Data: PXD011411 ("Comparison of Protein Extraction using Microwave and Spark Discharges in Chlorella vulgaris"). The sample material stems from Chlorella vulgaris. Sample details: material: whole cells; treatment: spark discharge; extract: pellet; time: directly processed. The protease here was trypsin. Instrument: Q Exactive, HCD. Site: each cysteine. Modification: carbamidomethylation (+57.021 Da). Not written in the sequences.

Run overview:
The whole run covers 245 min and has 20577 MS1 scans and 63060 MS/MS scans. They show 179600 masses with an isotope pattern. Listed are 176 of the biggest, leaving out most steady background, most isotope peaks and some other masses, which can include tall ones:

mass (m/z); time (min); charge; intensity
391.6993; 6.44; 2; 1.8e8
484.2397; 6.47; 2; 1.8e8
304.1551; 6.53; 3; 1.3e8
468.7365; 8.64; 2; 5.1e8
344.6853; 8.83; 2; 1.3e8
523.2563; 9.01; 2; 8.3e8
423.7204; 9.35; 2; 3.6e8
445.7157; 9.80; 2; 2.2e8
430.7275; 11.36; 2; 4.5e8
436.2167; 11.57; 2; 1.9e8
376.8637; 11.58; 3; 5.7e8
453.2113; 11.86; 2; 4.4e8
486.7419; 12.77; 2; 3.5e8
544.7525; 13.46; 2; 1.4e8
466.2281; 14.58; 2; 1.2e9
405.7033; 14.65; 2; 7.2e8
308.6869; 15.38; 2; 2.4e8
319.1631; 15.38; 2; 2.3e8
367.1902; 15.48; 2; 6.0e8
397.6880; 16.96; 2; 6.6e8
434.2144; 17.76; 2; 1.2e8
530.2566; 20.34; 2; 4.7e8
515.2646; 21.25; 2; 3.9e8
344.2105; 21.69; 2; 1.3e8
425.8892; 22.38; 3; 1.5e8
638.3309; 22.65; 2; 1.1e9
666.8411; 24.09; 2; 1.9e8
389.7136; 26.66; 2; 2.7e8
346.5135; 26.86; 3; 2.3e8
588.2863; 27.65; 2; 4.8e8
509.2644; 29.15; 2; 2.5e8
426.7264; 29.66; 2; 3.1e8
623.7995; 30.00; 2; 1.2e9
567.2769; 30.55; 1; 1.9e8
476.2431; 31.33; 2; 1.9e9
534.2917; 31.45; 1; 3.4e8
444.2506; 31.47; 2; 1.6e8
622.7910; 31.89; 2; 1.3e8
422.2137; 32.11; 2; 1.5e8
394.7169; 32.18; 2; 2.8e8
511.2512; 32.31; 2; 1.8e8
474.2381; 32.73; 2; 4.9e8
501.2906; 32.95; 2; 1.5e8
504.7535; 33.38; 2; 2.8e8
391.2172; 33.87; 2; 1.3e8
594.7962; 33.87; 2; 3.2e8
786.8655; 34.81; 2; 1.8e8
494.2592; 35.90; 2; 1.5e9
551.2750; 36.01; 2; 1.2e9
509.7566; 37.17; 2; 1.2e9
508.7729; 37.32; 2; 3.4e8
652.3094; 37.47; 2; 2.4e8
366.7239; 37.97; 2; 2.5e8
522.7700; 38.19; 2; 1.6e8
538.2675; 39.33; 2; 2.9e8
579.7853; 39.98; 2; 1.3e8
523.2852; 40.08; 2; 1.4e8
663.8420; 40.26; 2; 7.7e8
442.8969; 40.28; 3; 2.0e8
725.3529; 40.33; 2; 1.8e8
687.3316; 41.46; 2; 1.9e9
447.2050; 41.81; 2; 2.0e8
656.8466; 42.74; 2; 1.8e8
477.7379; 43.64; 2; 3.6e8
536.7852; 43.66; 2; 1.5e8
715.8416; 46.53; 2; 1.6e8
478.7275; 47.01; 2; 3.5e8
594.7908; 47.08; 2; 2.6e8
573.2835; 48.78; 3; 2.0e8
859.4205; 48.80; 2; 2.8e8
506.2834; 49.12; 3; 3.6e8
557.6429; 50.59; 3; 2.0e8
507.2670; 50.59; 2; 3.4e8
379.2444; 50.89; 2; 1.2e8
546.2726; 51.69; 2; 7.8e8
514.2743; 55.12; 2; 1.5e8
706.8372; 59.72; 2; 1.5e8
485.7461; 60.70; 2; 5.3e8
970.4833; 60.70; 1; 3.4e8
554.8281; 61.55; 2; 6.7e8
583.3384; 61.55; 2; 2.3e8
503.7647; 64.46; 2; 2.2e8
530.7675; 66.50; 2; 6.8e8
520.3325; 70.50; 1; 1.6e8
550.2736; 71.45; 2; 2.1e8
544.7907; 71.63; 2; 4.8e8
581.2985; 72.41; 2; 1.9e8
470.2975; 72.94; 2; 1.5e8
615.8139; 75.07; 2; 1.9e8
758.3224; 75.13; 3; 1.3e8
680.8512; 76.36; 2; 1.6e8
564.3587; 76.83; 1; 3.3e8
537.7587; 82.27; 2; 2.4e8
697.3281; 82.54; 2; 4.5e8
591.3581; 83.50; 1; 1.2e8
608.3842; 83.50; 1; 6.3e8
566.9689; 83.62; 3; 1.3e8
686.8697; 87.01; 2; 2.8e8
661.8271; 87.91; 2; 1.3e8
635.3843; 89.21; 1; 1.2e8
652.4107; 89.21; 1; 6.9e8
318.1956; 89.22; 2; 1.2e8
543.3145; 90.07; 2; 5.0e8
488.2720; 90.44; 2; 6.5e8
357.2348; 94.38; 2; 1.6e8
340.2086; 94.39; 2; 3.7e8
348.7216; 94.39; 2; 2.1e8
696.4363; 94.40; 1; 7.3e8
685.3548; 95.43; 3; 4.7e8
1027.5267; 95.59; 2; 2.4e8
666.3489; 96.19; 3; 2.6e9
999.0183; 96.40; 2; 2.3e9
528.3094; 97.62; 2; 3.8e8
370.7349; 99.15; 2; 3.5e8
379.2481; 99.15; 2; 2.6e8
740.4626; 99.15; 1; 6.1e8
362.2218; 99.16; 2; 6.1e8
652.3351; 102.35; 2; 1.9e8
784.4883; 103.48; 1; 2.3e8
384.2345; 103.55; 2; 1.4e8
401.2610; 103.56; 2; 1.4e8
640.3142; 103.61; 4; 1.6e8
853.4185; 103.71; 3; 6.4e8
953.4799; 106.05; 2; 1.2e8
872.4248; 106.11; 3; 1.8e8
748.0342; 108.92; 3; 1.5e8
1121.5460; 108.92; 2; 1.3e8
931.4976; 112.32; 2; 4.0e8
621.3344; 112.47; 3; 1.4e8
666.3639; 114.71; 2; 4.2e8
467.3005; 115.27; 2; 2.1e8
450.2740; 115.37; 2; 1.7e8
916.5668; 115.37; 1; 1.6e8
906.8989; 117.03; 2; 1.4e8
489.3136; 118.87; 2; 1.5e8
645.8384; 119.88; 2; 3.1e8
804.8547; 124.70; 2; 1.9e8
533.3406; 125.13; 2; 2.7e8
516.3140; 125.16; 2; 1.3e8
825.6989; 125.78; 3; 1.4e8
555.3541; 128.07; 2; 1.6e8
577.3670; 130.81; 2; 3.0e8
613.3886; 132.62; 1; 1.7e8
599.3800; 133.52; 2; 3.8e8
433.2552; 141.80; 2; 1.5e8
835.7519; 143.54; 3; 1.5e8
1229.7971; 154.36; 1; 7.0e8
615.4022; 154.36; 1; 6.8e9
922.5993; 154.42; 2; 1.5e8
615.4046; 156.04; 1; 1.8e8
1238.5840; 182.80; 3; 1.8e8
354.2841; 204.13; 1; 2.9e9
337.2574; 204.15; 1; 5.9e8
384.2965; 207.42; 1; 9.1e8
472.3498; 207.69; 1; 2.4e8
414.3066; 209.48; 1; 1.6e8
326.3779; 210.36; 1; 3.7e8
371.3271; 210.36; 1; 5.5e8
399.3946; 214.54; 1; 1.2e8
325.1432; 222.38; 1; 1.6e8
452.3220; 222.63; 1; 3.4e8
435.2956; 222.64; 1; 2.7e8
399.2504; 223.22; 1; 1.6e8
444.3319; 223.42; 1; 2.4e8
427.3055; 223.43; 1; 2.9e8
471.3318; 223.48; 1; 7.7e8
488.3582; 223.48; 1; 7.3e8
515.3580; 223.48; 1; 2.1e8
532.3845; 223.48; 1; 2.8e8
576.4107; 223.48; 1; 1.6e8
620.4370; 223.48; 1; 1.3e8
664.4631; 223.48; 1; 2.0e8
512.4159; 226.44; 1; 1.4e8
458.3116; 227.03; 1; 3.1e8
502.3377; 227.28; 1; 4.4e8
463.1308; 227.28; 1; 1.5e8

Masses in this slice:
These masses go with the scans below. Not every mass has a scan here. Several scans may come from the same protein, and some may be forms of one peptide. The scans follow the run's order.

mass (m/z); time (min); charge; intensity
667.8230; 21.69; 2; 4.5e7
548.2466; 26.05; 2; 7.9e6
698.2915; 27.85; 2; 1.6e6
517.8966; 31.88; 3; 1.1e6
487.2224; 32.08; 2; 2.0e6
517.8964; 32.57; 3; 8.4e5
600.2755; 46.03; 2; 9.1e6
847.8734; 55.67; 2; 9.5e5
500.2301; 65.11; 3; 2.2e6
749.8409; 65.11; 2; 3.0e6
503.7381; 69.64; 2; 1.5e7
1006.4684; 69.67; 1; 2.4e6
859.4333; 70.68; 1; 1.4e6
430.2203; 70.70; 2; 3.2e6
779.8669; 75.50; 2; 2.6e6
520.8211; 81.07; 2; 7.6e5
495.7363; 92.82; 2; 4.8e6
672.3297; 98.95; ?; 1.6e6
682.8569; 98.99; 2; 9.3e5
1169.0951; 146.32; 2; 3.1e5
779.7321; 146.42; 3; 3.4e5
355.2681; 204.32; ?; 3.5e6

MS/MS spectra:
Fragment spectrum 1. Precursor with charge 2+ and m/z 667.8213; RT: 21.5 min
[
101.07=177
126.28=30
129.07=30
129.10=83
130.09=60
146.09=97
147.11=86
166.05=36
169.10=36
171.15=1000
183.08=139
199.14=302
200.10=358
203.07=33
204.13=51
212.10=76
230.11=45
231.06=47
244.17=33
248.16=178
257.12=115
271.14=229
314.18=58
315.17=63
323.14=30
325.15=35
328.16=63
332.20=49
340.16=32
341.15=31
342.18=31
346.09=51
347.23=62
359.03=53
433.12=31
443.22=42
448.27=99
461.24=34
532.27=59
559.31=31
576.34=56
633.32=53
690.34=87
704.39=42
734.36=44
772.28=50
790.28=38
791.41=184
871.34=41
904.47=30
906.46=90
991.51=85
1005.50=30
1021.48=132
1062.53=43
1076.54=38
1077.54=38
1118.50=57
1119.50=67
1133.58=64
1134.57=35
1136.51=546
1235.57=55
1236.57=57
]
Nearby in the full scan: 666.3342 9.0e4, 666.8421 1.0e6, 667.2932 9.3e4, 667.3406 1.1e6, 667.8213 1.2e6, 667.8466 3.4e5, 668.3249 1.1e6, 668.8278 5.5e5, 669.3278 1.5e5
Fragment matches: 147.11 (y1 +K), 248.16 (y2 +T), 347.23 (y3 +V), 448.27 (y4 +T), 576.34 (y5 +Q), 704.39 (y6 +Q), 906.46 (y8 +DS), 1021.48 (y9 +D), 1136.51 (y10 +D), 1235.57 (y11 +V), 199.14 (b2 +VV), 129.10 (y1-18), 130.09 (y1-17), 559.31 (y5-17), 1118.50 (y10-18), 1119.50 (y10-17), 171.15 (a2), 203.07 (internal-DS), 212.10 (internal-QT-18), 230.11 (internal-QT), 231.06 (internal-DD), 257.12 (internal-QQ), 346.09 (internal-DDD), 433.12 (internal-DDDS), 101.07 (Imm-Q), 1236.57 (y11 isotope)
Matches:
- VVDDDSQQTVTK	0.90

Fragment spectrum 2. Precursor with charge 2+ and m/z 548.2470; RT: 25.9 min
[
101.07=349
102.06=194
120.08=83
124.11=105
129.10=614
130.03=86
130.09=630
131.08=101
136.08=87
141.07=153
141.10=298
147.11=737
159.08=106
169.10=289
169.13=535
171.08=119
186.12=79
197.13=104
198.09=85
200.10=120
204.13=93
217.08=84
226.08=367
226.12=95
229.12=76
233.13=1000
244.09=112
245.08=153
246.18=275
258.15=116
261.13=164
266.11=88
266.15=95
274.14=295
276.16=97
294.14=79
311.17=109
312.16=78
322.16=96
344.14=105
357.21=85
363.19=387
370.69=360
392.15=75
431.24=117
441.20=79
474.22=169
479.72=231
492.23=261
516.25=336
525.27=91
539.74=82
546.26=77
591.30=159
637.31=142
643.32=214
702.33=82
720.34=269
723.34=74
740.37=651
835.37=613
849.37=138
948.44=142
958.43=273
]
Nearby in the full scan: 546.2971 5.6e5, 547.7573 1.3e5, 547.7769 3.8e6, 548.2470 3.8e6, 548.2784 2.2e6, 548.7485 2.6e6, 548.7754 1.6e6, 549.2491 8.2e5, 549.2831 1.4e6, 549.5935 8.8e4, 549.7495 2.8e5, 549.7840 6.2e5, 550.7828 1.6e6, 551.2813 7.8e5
Fragment matches: 147.11 (y1 +K), 276.16 (y2 +E), 363.19 (y3 +S), 492.23 (y4 +E), 591.30 (y5 +V), 720.34 (y6 +E), 835.37 (y7 +D), 948.44 (y8 +L), 261.13 (b2 +M(+15.99)L), 129.10 (y1-18), 130.09 (y1-17), 258.15 (y2-18), 474.22 (y4-18), 702.33 (y6-18), 197.13 (b2-64), 312.16 (b3-64), 233.13 (a2), 516.25 (precursor-64^2), 539.74 (precursor-17^2), 344.14 (internal-DEV), 102.06 (Imm-E)
Matches:
- M(+15.99)LDEVESEK	0.99

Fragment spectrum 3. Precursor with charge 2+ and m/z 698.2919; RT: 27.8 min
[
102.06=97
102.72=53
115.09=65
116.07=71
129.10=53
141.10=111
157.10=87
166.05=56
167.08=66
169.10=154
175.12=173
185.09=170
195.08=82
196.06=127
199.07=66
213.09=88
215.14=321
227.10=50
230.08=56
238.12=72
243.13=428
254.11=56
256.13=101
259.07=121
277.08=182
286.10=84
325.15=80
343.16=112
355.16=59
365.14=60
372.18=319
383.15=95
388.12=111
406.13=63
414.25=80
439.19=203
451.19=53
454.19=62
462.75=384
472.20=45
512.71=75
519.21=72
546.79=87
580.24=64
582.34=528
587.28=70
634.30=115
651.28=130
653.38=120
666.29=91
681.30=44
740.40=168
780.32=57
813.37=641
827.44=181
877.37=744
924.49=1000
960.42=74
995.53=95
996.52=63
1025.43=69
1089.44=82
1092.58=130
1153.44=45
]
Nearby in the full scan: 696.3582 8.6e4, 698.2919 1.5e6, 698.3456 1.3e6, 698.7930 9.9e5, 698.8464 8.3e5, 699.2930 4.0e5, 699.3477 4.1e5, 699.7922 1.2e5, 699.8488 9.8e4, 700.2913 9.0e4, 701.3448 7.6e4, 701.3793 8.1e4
Fragment matches: 175.12 (y1 +R), 451.19 (y3 +M(+15.99)E), 580.24 (y4 +E), 651.28 (y5 +A), 780.32 (y6 +E), 877.37 (y7 +P), 439.19 (y7^2), 512.71 (y8^2 +M(+15.99)), 1153.44 (y9 +E), 243.13 (b2 +LE), 372.18 (b3 +E), 519.21 (b4 +M(+15.99)), 813.37 (y7-64), 681.30 (b6-64), 215.14 (a2), 666.29 (precursor-64^2), 388.12 (internal-EEM(+15.99)-18), 406.13 (internal-EEM(+15.99)), 102.06 (Imm-E)
Matches:
- LEEM(+15.99)PEAEM(+15.99)ER	0.99

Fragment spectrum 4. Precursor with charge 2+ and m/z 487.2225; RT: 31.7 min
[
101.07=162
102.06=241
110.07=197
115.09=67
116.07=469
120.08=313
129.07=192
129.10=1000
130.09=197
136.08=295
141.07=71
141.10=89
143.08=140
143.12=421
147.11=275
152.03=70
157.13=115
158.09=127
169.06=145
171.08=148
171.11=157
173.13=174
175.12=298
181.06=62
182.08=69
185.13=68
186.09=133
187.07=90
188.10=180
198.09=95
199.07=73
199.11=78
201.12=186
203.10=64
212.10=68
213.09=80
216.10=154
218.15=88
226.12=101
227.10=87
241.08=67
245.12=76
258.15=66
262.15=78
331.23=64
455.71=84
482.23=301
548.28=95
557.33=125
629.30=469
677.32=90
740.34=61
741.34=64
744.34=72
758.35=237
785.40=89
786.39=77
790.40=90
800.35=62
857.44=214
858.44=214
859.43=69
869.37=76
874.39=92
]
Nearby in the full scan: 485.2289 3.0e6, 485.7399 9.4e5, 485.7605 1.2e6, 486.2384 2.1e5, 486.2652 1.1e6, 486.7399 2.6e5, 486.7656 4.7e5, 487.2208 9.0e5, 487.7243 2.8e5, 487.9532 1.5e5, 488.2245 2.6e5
Fragment matches: 175.12 (y1 +R), 262.15 (y2 +S), 482.23 (y4 +GY), 629.30 (y5 +F), 758.35 (y6 +E), 216.10 (b2 +NT), 158.09 (y1-17), 245.12 (y2-17), 740.34 (y6-18), 198.09 (b2-18), 199.07 (b2-17), 188.10 (a2), 102.06 (Imm-E), 120.08 (Imm-F), 136.08 (Imm-Y)
Matches:
- NTEFGYSR	0.99

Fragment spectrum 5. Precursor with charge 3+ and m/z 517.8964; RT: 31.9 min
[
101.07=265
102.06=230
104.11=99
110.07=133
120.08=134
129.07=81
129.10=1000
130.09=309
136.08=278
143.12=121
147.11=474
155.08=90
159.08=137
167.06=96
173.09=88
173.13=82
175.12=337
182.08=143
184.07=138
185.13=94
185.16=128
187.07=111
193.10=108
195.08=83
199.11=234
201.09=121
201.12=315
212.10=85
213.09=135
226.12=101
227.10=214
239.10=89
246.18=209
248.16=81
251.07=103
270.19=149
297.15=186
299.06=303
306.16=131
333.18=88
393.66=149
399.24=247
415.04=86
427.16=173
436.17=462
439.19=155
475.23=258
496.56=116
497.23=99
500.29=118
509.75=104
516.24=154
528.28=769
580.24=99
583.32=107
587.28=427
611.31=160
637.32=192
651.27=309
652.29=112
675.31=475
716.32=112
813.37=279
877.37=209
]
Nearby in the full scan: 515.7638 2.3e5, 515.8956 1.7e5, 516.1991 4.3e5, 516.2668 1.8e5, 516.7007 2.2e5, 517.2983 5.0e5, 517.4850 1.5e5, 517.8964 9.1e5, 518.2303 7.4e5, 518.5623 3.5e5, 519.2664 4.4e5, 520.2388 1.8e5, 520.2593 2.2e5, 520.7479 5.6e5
Relative to scan 3, the neutral mass is about 156.10 Da heavier. Shared peaks include that scan's y1, y4, y5, y7 and y7^2. Shifted by that mass: scan 3's b2 to 399.24 (b3 here), b3 to 528.28 (b4 here), b4 to 675.31 (b5 here).
Fragment matches: 175.12 (y1 +R), 580.24 (y4 +EM(+15.99)E), 651.27 (y5 +A), 877.37 (y7 +PE), 439.19 (y7^2), 270.19 (b2 +RL), 399.24 (b3 +E), 528.28 (b4 +E), 675.31 (b5 +M(+15.99)), 516.24 (y4-64), 587.28 (y5-64), 716.32 (y6-64), 813.37 (y7-64), 611.31 (b5-64), 500.29 (a4), 496.56 (precursor-64^3), 102.06 (Imm-E)
Matches:
- RLEEM(+15.99)PEAEM(+15.99)ER	0.99

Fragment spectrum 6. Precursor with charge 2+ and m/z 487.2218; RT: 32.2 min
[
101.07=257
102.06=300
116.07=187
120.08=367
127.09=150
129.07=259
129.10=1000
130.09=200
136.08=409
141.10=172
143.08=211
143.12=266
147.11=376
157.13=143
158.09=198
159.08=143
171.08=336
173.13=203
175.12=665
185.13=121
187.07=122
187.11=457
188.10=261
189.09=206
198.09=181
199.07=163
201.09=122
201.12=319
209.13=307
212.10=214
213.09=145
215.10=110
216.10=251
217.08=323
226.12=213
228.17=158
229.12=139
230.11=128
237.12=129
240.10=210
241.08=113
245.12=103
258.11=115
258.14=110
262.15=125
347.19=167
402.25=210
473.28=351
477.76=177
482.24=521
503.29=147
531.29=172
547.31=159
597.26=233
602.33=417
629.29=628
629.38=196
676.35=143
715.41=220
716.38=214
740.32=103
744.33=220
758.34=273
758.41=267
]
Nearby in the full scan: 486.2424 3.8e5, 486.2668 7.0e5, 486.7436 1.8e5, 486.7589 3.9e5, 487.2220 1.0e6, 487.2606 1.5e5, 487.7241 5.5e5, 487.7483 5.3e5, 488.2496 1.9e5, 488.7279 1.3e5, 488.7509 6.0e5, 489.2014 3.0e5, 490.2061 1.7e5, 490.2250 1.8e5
The same precursor as scan 4. Recurring here: that scan's b2, y1, y2, y4 and y6.
Fragment matches: 175.12 (y1 +R), 262.15 (y2 +S), 482.24 (y4 +GY), 758.34 (y6 +EF), 216.10 (b2 +NT), 158.09 (y1-17), 245.12 (y2-17), 198.09 (b2-18), 199.07 (b2-17), 188.10 (a2), 102.06 (Imm-E), 120.08 (Imm-F), 136.08 (Imm-Y)
Matches:
- NTEFGYSR	0.90

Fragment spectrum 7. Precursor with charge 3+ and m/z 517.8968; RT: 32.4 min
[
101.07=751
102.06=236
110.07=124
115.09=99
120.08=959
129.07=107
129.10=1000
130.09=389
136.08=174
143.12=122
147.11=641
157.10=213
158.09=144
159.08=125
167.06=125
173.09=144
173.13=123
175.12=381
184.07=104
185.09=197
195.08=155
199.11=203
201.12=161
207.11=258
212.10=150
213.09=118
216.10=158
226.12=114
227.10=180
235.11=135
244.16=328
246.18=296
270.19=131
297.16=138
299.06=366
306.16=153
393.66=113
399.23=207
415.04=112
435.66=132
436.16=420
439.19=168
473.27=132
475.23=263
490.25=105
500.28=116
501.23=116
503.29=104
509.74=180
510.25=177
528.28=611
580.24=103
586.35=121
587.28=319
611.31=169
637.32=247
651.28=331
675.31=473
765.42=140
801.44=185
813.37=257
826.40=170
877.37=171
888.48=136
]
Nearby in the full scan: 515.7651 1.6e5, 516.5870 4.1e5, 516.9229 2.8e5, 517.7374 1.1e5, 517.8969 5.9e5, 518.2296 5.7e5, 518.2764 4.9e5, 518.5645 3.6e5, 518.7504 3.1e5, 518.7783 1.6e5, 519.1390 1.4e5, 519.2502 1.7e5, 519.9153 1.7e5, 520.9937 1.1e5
Same precursor as scan 5. The peaks in common include that scan's b3, b4, b5, y1, y4, y5, y7 and y7^2.
Fragment matches: 175.12 (y1 +R), 580.24 (y4 +EM(+15.99)E), 651.28 (y5 +A), 877.37 (y7 +PE), 439.19 (y7^2), 270.19 (b2 +RL), 399.23 (b3 +E), 528.28 (b4 +E), 675.31 (b5 +M(+15.99)), 158.09 (y1-17), 587.28 (y5-64), 813.37 (y7-64), 611.31 (b5-64), 500.28 (a4), 102.06 (Imm-E)
Matches:
- RLEEM(+15.99)PEAEM(+15.99)ER	0.99

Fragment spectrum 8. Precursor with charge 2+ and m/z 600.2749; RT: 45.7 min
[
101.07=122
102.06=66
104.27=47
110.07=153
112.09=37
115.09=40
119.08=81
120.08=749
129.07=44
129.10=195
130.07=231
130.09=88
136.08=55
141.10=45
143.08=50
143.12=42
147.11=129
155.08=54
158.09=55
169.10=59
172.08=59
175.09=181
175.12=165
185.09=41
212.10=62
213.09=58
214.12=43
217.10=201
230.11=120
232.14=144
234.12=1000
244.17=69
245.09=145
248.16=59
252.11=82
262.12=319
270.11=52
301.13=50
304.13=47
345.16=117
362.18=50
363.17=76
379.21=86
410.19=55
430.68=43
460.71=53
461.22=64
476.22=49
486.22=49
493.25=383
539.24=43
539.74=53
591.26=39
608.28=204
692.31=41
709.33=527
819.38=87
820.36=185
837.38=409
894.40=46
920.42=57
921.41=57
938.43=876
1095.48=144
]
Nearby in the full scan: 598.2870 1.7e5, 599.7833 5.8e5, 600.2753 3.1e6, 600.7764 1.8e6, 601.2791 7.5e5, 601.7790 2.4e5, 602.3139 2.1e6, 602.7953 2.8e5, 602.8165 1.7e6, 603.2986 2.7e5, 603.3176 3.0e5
Fragment matches: 175.12 (y1 +R), 232.14 (y2 +G), 379.21 (y3 +F), 493.25 (y4 +N), 608.28 (y5 +D), 709.33 (y6 +T), 837.38 (y7 +Q), 938.43 (y8 +T), 262.12 (b2 +NF), 363.17 (b3 +T), 158.09 (y1-17), 362.18 (y3-17), 476.22 (y4-17), 819.38 (y7-18), 820.36 (y7-17), 410.19 (y7-18^2), 920.42 (y8-18), 921.41 (y8-17), 460.71 (y8-18^2), 245.09 (b2-17), 345.16 (b3-18), 234.12 (a2), 212.10 (internal-TQ-18), 230.11 (internal-TQ), 101.07 (Imm-Q), 112.09 (Imm-R-17), 120.08 (Imm-F)
Matches:
- NFTQTDNFGR	0.99

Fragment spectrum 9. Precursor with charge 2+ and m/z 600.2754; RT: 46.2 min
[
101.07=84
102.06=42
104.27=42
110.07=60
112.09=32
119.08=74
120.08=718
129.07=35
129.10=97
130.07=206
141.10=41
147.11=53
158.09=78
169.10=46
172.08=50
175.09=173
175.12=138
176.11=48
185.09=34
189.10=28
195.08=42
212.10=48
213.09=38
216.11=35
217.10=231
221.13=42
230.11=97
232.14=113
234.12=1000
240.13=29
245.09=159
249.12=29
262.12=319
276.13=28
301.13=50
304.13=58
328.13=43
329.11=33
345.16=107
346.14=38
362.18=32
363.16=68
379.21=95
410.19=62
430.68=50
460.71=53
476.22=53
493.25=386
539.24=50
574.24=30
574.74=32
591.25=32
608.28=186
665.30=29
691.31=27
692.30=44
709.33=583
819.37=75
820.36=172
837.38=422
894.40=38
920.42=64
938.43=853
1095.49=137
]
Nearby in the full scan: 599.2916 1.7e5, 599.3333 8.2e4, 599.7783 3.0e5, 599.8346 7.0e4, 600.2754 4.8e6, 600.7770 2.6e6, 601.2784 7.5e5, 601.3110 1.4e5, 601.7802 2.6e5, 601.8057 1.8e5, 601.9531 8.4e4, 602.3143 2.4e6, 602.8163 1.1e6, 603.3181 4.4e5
The same precursor as scan 8. Recurring here: that scan's y1, y2, y3, y4, y5, y6, y7 and y8.
Fragment matches: 175.12 (y1 +R), 232.14 (y2 +G), 379.21 (y3 +F), 493.25 (y4 +N), 608.28 (y5 +D), 709.33 (y6 +T), 837.38 (y7 +Q), 938.43 (y8 +T), 262.12 (b2 +NF), 363.16 (b3 +T), 158.09 (y1-17), 362.18 (y3-17), 476.22 (y4-17), 591.25 (y5-17), 691.31 (y6-18), 692.30 (y6-17), 819.37 (y7-18), 820.36 (y7-17), 410.19 (y7-18^2), 920.42 (y8-18), 460.71 (y8-18^2), 245.09 (b2-17), 345.16 (b3-18), 346.14 (b3-17), 234.12 (a2), 212.10 (internal-TQ-18), 221.13 (internal-FT-28), 230.11 (internal-TQ), 249.12 (internal-FT), 101.07 (Imm-Q), 112.09 (Imm-R-17), 120.08 (Imm-F)
Matches:
- NFTQTDNFGR	0.99

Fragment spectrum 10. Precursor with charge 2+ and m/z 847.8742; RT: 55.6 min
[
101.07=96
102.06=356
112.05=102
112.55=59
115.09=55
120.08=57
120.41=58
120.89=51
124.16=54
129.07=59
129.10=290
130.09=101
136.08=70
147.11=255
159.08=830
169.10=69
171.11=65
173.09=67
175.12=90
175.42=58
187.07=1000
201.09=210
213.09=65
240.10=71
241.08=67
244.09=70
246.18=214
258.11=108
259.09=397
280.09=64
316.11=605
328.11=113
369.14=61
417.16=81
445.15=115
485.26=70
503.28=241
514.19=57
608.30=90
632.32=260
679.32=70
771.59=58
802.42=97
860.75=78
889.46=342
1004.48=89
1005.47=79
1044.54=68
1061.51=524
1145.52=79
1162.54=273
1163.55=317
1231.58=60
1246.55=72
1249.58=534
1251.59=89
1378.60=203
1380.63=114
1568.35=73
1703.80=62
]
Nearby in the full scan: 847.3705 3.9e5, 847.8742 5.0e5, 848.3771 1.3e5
Fragment matches: 147.11 (y1 +K), 246.18 (y2 +V), 503.28 (y4 +QE), 632.32 (y5 +E), 802.42 (y7 +GL), 889.46 (y8 +S), 1004.48 (y9 +D), 1061.51 (y10 +G), 1162.54 (y11 +T), 1249.58 (y12 +S), 187.07 (b2 +DA), 316.11 (b3 +E), 445.15 (b4 +E), 129.10 (y1-18), 130.09 (y1-17), 485.26 (y4-18), 1145.52 (y11-17), 1231.58 (y12-18), 159.08 (a2), 417.16 (a4), 171.11 (internal-GL), 173.09 (internal-AE-28), 201.09 (internal-AE), 240.10 (internal-EQ-18), 241.08 (internal-EE-18), 258.11 (internal-EQ), 259.09 (internal-EE), 101.07 (Imm-Q), 102.06 (Imm-E), 1163.55 (y11 isotope)
Matches:
- DAEESTGDSGLEQEVK at M+1	0.99

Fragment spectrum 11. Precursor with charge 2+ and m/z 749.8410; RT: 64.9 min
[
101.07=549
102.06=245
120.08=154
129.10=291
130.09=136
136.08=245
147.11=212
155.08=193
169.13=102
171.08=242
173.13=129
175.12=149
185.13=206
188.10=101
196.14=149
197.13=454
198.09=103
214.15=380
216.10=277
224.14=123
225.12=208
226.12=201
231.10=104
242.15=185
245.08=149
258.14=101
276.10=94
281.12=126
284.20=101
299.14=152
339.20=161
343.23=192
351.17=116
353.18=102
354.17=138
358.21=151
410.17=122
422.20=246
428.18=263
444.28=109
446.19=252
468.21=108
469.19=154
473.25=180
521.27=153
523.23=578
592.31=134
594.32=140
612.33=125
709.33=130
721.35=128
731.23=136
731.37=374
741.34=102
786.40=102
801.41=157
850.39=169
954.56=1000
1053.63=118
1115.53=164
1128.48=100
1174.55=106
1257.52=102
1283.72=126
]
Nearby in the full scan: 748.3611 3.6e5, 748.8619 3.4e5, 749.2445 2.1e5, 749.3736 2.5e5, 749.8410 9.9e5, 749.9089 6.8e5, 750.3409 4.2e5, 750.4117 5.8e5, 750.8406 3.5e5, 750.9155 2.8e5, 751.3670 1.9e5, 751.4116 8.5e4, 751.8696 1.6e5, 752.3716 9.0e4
Fragment matches: 147.11 (y1 +K), 422.20 (y3 +M(+15.99)Q), 521.27 (y4 +V), 592.31 (y5 +A), 721.35 (y6 +E), 850.39 (y7 +E), 1128.48 (y9 +DY), 1257.52 (y10 +E), 242.15 (b2 +QL), 129.10 (y1-18), 130.09 (y1-17), 258.14 (y2-17), 358.21 (y3-64), 786.40 (y7-64), 224.14 (b2-18), 225.12 (b2-17), 353.18 (b3-18), 354.17 (b3-17), 468.21 (b4-18), 469.19 (b4-17), 101.07 (a1), 214.15 (a2), 741.34 (precursor-17^2), 102.06 (Imm-E), 136.08 (Imm-Y)
Matches:
- QLEDYEEAVM(+15.99)QK	0.99

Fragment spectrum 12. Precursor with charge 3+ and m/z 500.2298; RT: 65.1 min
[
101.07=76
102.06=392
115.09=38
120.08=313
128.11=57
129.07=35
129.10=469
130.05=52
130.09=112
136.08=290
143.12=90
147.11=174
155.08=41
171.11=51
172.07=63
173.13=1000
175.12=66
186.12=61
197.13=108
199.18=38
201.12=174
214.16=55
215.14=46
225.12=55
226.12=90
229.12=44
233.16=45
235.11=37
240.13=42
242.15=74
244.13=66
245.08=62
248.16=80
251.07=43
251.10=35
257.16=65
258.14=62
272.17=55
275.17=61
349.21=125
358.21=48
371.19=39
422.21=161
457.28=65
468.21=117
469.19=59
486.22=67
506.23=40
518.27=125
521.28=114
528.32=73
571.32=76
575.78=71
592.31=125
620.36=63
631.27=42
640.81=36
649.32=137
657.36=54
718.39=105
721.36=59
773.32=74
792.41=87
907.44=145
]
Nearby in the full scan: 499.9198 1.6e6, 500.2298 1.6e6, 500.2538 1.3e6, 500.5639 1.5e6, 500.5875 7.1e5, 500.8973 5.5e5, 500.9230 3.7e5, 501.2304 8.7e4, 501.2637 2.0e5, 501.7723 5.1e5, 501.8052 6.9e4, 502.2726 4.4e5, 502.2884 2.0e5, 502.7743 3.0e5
Same neutral mass as scan 11, at another charge and at about the same time. Shared peaks include scan 11's b2, y1, y3, y4, y5 and y6.
Fragment matches: 147.11 (y1 +K), 275.17 (y2 +Q), 422.21 (y3 +M(+15.99)), 521.28 (y4 +V), 592.31 (y5 +A), 721.36 (y6 +E), 242.15 (b2 +QL), 371.19 (b3 +E), 486.22 (b4 +D), 129.10 (y1-18), 130.09 (y1-17), 257.16 (y2-18), 258.14 (y2-17), 358.21 (y3-64), 457.28 (y4-64), 528.32 (y5-64), 657.36 (y6-64), 225.12 (b2-17), 468.21 (b4-18), 469.19 (b4-17), 631.27 (b5-18), 101.07 (a1), 214.16 (a2), 102.06 (Imm-E), 136.08 (Imm-Y)
Matches:
- QLEDYEEAVM(+15.99)QK	0.99

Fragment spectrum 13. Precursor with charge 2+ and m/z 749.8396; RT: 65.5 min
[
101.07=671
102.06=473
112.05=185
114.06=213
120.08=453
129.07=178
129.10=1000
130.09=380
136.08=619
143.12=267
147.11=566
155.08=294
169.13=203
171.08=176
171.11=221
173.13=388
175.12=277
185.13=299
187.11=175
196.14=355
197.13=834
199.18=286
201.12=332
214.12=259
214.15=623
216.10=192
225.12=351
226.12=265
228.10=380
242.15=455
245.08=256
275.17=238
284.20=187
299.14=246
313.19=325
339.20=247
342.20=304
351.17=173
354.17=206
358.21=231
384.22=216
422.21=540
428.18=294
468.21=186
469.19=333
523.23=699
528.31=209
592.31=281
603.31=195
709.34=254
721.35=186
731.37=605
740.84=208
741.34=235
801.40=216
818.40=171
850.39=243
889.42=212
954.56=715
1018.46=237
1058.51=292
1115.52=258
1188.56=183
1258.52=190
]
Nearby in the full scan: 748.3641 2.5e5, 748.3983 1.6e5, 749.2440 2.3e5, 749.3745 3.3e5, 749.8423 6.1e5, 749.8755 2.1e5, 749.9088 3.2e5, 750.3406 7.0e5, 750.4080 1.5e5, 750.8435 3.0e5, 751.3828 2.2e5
The same precursor as scan 11. Recurring here: scan 11's b2, y1, y3, y5, y6 and y7.
Fragment matches: 147.11 (y1 +K), 275.17 (y2 +Q), 422.21 (y3 +M(+15.99)), 592.31 (y5 +AV), 721.35 (y6 +E), 850.39 (y7 +E), 242.15 (b2 +QL), 129.10 (y1-18), 130.09 (y1-17), 358.21 (y3-64), 528.31 (y5-64), 225.12 (b2-17), 354.17 (b3-17), 468.21 (b4-18), 469.19 (b4-17), 101.07 (a1), 214.15 (a2), 740.84 (precursor-18^2), 102.06 (Imm-E), 136.08 (Imm-Y), 741.34 (precursor-18^2 isotope)
Matches:
- QLEDYEEAVM(+15.99)QK	0.99

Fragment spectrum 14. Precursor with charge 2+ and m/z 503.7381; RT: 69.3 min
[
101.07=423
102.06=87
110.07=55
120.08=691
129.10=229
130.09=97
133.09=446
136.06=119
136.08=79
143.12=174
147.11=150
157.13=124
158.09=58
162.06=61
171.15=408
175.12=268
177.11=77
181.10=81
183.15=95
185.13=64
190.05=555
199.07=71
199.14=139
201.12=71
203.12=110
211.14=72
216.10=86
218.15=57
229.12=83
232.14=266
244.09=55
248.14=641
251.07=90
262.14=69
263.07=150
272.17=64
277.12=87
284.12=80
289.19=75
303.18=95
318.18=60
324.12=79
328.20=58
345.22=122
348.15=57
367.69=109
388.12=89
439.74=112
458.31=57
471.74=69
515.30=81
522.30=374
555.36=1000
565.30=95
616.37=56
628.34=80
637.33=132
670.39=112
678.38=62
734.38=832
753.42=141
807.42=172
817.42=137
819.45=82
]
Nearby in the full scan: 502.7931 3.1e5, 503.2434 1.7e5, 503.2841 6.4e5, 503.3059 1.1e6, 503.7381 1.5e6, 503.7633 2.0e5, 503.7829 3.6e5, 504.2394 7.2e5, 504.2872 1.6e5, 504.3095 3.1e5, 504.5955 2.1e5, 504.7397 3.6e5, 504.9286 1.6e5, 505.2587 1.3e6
Fragment matches: 175.12 (y1 +R), 232.14 (y2 +G), 345.22 (y3 +L), 458.31 (y4 +L), 555.36 (y5 +P), 670.39 (y6 +D), 817.42 (y7 +M(+15.99)), 190.05 (b1 +(+42.01)-M(+15.99)), 158.09 (y1-17), 328.20 (y3-17), 753.42 (y7-64), 388.12 (b3-64), 162.06 (a1), 471.74 (precursor-64^2)
Matches:
- (+42.01)-M(+15.99)M(+15.99)DPLLGR	0.99

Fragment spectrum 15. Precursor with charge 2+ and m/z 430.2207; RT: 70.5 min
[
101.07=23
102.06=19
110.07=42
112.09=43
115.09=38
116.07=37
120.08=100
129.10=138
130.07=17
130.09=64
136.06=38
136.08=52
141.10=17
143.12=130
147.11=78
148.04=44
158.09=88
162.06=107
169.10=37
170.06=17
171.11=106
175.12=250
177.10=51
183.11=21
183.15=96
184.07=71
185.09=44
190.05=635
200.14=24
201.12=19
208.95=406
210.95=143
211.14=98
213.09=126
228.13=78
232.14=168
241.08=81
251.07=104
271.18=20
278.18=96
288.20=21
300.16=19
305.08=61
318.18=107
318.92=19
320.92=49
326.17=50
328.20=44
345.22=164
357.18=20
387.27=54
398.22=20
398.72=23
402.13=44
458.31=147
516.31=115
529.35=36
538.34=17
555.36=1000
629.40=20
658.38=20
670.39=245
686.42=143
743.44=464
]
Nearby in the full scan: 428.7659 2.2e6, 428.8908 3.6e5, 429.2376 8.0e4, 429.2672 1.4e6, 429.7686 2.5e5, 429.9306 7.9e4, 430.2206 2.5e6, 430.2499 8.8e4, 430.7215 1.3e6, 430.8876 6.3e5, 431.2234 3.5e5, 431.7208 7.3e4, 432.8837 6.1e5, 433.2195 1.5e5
Against scan 14, the neutral mass is about 147.03 Da lighter. Shared peaks include scan 14's b1, y1, y2, y3, y4, y5 and y6.
Fragment matches: 175.12 (y1 +R), 232.14 (y2 +G), 345.22 (y3 +L), 458.31 (y4 +L), 555.36 (y5 +P), 278.18 (y5^2), 670.39 (y6 +D), 190.05 (b1 +(+42.01)-M(+15.99)), 305.08 (b2 +D), 402.13 (b3 +P), 158.09 (y1-17), 328.20 (y3-17), 538.34 (y5-17), 241.08 (b2-64), 162.06 (a1), 398.22 (precursor-64^2), 183.15 (internal-PL-28), 185.09 (internal-DP-28), 211.14 (internal-PL), 213.09 (internal-DP), 326.17 (internal-DPL), 112.09 (Imm-R-17)
Matches:
- (+42.01)-M(+15.99)DPLLGR	0.99
Probably mixed in: IGGLEVLR (2+, m/z 428.77): 171.11 (b2), 228.13 (b3), 288.20 (y2), 387.27 (y3), 516.31 (y4), 629.40 (y5), 686.42 (y6), 743.44 (y7)

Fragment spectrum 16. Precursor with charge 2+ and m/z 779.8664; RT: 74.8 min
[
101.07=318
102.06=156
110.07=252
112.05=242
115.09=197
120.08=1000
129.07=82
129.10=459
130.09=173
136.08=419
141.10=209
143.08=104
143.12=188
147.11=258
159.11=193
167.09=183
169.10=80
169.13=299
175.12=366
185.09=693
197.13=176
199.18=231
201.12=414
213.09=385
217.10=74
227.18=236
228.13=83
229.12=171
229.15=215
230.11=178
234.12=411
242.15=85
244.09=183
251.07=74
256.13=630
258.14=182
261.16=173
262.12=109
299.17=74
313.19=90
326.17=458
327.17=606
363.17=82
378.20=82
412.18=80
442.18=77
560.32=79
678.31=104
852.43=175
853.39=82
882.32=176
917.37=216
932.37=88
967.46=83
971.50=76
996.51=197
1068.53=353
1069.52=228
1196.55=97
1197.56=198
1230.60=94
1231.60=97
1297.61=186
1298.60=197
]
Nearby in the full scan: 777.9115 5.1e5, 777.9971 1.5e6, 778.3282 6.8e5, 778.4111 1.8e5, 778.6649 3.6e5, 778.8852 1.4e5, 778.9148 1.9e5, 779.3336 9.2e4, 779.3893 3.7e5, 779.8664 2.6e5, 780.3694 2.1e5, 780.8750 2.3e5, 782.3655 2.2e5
Against scan 9, the neutral mass is about 359.18 Da heavier. The peaks in common include scan 9's b2 and b3. Shifted by that mass: scan 9's y4 to 852.43 (y7 here), y5 to 967.46 (y8 here), y6 to 1068.53 (y9 here), y7 to 1196.55 (y10 here), y8 to 1297.61 (y11 here).
Fragment matches: 378.20 (y3 +PVY), 852.43 (y7), 967.46 (y8 +D), 1068.53 (y9 +T), 1196.55 (y10 +Q), 1297.61 (y11 +T), 262.12 (b2 +NF), 363.17 (b3 +T), 234.12 (a2), 101.07 (Imm-Q), 120.08 (Imm-F), 136.08 (Imm-Y), 1298.60 (y11 isotope)
Matches:
- NFTQTDNFGRPVY	0.50
- something else	0.50

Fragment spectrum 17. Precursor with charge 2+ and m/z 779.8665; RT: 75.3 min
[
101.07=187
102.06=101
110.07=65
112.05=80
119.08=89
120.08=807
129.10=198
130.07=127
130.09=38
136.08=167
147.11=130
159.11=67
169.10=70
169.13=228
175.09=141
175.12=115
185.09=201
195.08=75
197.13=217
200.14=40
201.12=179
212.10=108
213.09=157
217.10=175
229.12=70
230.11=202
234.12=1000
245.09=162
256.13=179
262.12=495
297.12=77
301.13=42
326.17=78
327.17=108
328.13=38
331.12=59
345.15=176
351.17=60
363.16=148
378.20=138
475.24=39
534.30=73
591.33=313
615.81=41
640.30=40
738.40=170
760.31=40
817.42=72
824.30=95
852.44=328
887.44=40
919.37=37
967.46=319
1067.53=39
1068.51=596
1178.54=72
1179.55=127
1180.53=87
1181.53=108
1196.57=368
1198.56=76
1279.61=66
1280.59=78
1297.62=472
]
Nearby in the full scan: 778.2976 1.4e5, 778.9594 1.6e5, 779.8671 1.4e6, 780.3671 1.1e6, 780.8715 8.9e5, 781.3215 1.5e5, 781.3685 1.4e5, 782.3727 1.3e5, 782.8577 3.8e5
Against scan 9, the neutral mass is about 359.18 Da heavier. Recurring here: that scan's b2 and b3. Shifted by that mass: that scan's y1 to 534.30 (y4 here), y2 to 591.33 (y5 here), y3 to 738.40 (y6 here), y4 to 852.44 (y7 here), y5 to 967.46 (y8 here).
Fragment matches: 378.20 (y3 +PVY), 534.30 (y4 +R), 591.33 (y5 +G), 738.40 (y6 +F), 852.44 (y7 +N), 967.46 (y8 +D), 1068.51 (y9 +T), 1196.57 (y10 +Q), 1297.62 (y11 +T), 262.12 (b2 +NF), 363.16 (b3 +T), 1181.53 (b10), 1179.55 (y10-17), 1279.61 (y11-18), 1280.59 (y11-17), 640.30 (y11-18^2), 245.09 (b2-17), 345.15 (b3-18), 234.12 (a2), 169.13 (internal-PV-28), 197.13 (internal-PV), 212.10 (internal-TQ-18), 230.11 (internal-TQ), 331.12 (internal-TDN), 475.24 (internal-NFGR), 101.07 (Imm-Q), 120.08 (Imm-F), 136.08 (Imm-Y)
Matches:
- NFTQTDNFGRPVY	0.99

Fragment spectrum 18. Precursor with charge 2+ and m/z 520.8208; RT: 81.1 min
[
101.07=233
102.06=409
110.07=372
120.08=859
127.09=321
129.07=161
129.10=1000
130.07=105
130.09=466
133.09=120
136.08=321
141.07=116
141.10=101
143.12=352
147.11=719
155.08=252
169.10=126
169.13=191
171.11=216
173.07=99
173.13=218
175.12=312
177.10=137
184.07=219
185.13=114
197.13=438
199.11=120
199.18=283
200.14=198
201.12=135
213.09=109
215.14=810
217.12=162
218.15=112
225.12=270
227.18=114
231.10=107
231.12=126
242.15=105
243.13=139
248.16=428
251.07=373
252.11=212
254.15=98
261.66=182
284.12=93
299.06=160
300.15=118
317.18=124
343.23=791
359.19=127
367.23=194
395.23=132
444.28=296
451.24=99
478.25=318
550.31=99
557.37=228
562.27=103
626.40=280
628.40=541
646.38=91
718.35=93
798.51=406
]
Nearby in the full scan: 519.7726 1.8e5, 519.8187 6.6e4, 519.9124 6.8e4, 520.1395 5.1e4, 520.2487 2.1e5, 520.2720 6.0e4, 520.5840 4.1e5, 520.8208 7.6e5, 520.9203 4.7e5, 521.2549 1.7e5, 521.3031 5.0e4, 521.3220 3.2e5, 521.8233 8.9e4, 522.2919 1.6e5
Fragment matches: 147.11 (y1 +K), 343.23 (y3 +PV), 444.28 (y4 +T), 557.37 (y5 +I), 628.40 (y6 +A), 798.51 (y8 +GL), 243.13 (b2 +EL), 300.15 (b3 +G), 129.10 (y1-18), 130.09 (y1-17), 225.12 (b2-18), 395.23 (b4-18), 102.06 (a1), 215.14 (a2), 242.15 (internal-GLA)
Matches:
- ELGLAITPVK	0.99

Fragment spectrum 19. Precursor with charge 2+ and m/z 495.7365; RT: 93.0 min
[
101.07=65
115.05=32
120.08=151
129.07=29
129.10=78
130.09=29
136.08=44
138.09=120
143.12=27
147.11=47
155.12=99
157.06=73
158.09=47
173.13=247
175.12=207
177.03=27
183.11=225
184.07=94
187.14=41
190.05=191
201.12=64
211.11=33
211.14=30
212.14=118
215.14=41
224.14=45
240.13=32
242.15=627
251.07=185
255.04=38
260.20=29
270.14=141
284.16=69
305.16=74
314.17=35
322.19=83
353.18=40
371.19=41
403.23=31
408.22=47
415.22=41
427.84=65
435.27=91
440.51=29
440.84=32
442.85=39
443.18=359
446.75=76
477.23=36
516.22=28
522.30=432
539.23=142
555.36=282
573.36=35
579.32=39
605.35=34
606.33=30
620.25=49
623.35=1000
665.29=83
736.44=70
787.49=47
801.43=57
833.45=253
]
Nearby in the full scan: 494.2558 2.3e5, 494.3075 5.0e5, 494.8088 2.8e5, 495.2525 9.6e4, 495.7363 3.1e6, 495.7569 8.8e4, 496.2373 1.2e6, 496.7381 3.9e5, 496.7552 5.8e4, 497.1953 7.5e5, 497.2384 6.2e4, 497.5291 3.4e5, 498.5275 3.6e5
Fragment matches: 175.12 (y1 +R), 555.36 (y5), 801.43 (y7 +MD), 190.05 (b1 +(+42.01)-M(+15.99)), 158.09 (y1-17)
Matches:
- (+42.01)-M(+15.99)MDPLLGR	0.40
- something else	0.60

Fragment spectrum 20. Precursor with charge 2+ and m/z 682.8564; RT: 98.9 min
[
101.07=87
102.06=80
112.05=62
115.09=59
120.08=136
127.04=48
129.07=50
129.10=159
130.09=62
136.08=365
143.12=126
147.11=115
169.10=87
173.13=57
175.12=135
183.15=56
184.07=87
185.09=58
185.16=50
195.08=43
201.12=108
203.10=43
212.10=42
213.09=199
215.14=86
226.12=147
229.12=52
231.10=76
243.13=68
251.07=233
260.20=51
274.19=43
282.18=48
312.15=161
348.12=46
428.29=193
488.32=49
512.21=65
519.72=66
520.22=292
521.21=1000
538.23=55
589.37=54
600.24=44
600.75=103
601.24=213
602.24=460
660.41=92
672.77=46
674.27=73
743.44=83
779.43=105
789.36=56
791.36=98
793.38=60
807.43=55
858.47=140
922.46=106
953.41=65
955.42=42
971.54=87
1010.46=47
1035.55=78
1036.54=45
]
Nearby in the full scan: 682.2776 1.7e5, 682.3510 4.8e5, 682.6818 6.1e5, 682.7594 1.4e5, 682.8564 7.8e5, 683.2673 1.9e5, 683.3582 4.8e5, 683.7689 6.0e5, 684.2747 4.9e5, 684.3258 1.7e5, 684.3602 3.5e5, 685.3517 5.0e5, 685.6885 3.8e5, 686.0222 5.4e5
Fragment matches: 175.12 (y1 +R), 274.19 (y2 +V), 488.32 (y4 +TL), 589.37 (y5 +T), 660.41 (y6 +A), 807.43 (y7 +M(+15.99)), 922.46 (y8 +D), 1035.55 (y9 +L), 231.10 (b2 +ET), 743.44 (y7-64), 858.47 (y8-64), 213.09 (b2-18), 312.15 (b3-18), 102.06 (a1), 203.10 (a2)
Matches:
- ETVLDM(+15.99)ATTLVR	0.99

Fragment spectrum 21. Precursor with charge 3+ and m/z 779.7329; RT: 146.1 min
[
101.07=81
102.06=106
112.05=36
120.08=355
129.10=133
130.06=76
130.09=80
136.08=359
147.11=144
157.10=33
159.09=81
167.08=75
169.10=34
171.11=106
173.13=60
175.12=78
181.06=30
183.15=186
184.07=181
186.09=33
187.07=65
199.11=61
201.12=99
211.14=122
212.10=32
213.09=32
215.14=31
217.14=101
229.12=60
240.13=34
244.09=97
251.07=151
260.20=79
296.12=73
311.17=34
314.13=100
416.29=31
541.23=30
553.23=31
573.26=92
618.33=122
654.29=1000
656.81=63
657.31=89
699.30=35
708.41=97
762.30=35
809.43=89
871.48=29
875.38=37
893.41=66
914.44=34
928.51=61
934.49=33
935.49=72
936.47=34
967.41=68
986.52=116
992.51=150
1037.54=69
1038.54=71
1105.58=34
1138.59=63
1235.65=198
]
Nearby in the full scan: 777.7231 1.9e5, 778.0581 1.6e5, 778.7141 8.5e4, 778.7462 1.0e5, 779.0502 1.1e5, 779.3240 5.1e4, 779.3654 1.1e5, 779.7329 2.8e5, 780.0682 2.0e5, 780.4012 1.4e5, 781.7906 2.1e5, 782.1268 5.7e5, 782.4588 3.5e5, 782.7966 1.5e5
Fragment matches: 147.11 (y1 +K), 416.29 (y4 +GLV), 809.43 (y7 +TYE), 1037.54 (y9 +DL), 1138.59 (y10 +T), 1235.65 (y11 +P), 618.33 (y11^2), 244.09 (b2 +EN), 129.10 (y1-18), 130.09 (y1-17), 1038.54 (y19-18^2), 541.23 (b5-18), 762.30 (b7-17), 875.38 (b8-17), 102.06 (a1), 296.12 (internal-PTD-18), 314.13 (internal-PTD), 136.08 (Imm-Y)
Matches:
- ENIDSGYLPLPTDLTYEGLVK	0.90

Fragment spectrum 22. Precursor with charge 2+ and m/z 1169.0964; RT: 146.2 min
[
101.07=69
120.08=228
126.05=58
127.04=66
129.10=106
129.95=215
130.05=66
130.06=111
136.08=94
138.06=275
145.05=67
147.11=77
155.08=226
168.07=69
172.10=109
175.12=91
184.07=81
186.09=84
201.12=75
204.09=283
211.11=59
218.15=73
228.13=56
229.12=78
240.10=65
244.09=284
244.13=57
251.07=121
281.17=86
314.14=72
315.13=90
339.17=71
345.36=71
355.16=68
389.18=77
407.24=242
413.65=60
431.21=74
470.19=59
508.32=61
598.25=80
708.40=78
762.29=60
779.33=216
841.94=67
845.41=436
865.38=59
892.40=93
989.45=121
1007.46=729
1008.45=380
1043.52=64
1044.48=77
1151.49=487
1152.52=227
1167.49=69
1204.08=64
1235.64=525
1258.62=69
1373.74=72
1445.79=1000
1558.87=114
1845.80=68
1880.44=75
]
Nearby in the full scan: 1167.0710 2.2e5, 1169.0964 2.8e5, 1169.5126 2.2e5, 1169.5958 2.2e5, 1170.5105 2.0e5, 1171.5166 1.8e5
The same neutral mass as scan 21, in a different charge state and at about the same time. The peaks in common include scan 21's b2, y1 and y11.
Fragment matches: 147.11 (y1 +K), 708.40 (y6), 1235.64 (y11), 1445.79 (y13 +PL), 1558.87 (y14 +L), 244.09 (b2 +EN), 779.33 (b7), 892.40 (b8 +L), 989.45 (b9 +P), 129.10 (y1-18), 339.17 (b3-18), 598.25 (b6-18), 762.29 (b7-17), 314.14 (internal-PTD), 431.21 (internal-TDLT), 136.08 (Imm-Y)
Matches:
- ENIDSGYLPLPTDLTYEGLVK	0.90

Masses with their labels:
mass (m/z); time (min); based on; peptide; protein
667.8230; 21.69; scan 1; VVDDDSQQTVTK; Uncharacterized protein (A0A9D4TQ92)
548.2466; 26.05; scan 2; M(+15.99)LDEVESEK; Uncharacterized protein (A0A9D4TPT2)
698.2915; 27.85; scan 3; LEEM(+15.99)PEAEM(+15.99)ER; Uncharacterized protein (A0A9D4TPT2)
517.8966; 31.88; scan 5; RLEEM(+15.99)PEAEM(+15.99)ER; Uncharacterized protein (A0A9D4TPT2)
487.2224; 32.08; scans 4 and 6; NTEFGYSR; Uncharacterized protein (A0A9D4TPT2)
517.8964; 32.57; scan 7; RLEEM(+15.99)PEAEM(+15.99)ER; Uncharacterized protein (A0A9D4TPT2)
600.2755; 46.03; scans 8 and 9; NFTQTDNFGR; Uncharacterized protein (A0A9D4TQ92)
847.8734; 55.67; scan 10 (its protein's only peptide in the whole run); DAEESTGDSGLEQEVK at M+1; VWFA domain-containing protein (A0A9D4TIL6) (rests on one peptide)
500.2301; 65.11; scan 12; QLEDYEEAVM(+15.99)QK; Uncharacterized protein (A0A9D4TPT2)
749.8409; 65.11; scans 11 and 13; QLEDYEEAVM(+15.99)QK; Uncharacterized protein (A0A9D4TPT2)
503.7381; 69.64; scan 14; (+42.01)-M(+15.99)M(+15.99)DPLLGR; Uncharacterized protein (A0A9D4TQ92)
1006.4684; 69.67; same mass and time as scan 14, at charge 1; (+42.01)-M(+15.99)M(+15.99)DPLLGR; Uncharacterized protein (A0A9D4TQ92)
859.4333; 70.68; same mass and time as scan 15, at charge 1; (+42.01)-M(+15.99)DPLLGR; Uncharacterized protein (A0A9D4TQ92)
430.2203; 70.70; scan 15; (+42.01)-M(+15.99)DPLLGR; Uncharacterized protein (A0A9D4TQ92)
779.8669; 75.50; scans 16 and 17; NFTQTDNFGRPVY; Uncharacterized protein (A0A9D4TQ92)
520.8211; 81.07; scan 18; ELGLAITPVK; Flavanone 4-reductase (A0A9D4TTC3)
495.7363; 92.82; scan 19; (+42.01)-M(+15.99)MDPLLGR (only a guess); Uncharacterized protein (A0A9D4TQ92), if the peptide is right
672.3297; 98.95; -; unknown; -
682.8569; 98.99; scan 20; ETVLDM(+15.99)ATTLVR; Flavanone 4-reductase (A0A9D4TTC3)
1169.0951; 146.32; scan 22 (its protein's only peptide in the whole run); ENIDSGYLPLPTDLTYEGLVK; VWFA domain-containing protein (A0A9D4TIL6) (rests on one peptide)
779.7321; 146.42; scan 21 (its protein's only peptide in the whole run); ENIDSGYLPLPTDLTYEGLVK; VWFA domain-containing protein (A0A9D4TIL6) (rests on one peptide)
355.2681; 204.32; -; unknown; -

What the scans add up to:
- Scans 1, 8, 9, 14, 15 and 17: 5 peptides of Uncharacterized protein (D9Q98_004722, A0A9D4TQ92). These scans cover residues 1-8, 16-27 and 37-49 of its 122 residues. Scans 16 and 19 may belong here too.
- Scans 2, 3, 4, 5, 6, 7, 11, 12 and 13: 5 peptides of Uncharacterized protein (D9Q98_004340, A0A9D4TPT2). These scans cover residues 74-81 and 146-178 of its 192 residues.
- Scans 10, 21 and 22: 2 peptides of VWFA domain-containing protein (D9Q98_008739, A0A9D4TIL6). These scans cover residues 115-135 and 649-664 of its 679 residues.
- Scans 18 and 20: 2 peptides of Flavanone 4-reductase (D9Q98_003104, A0A9D4TTC3). These scans cover residues 292-313 of its 323 residues.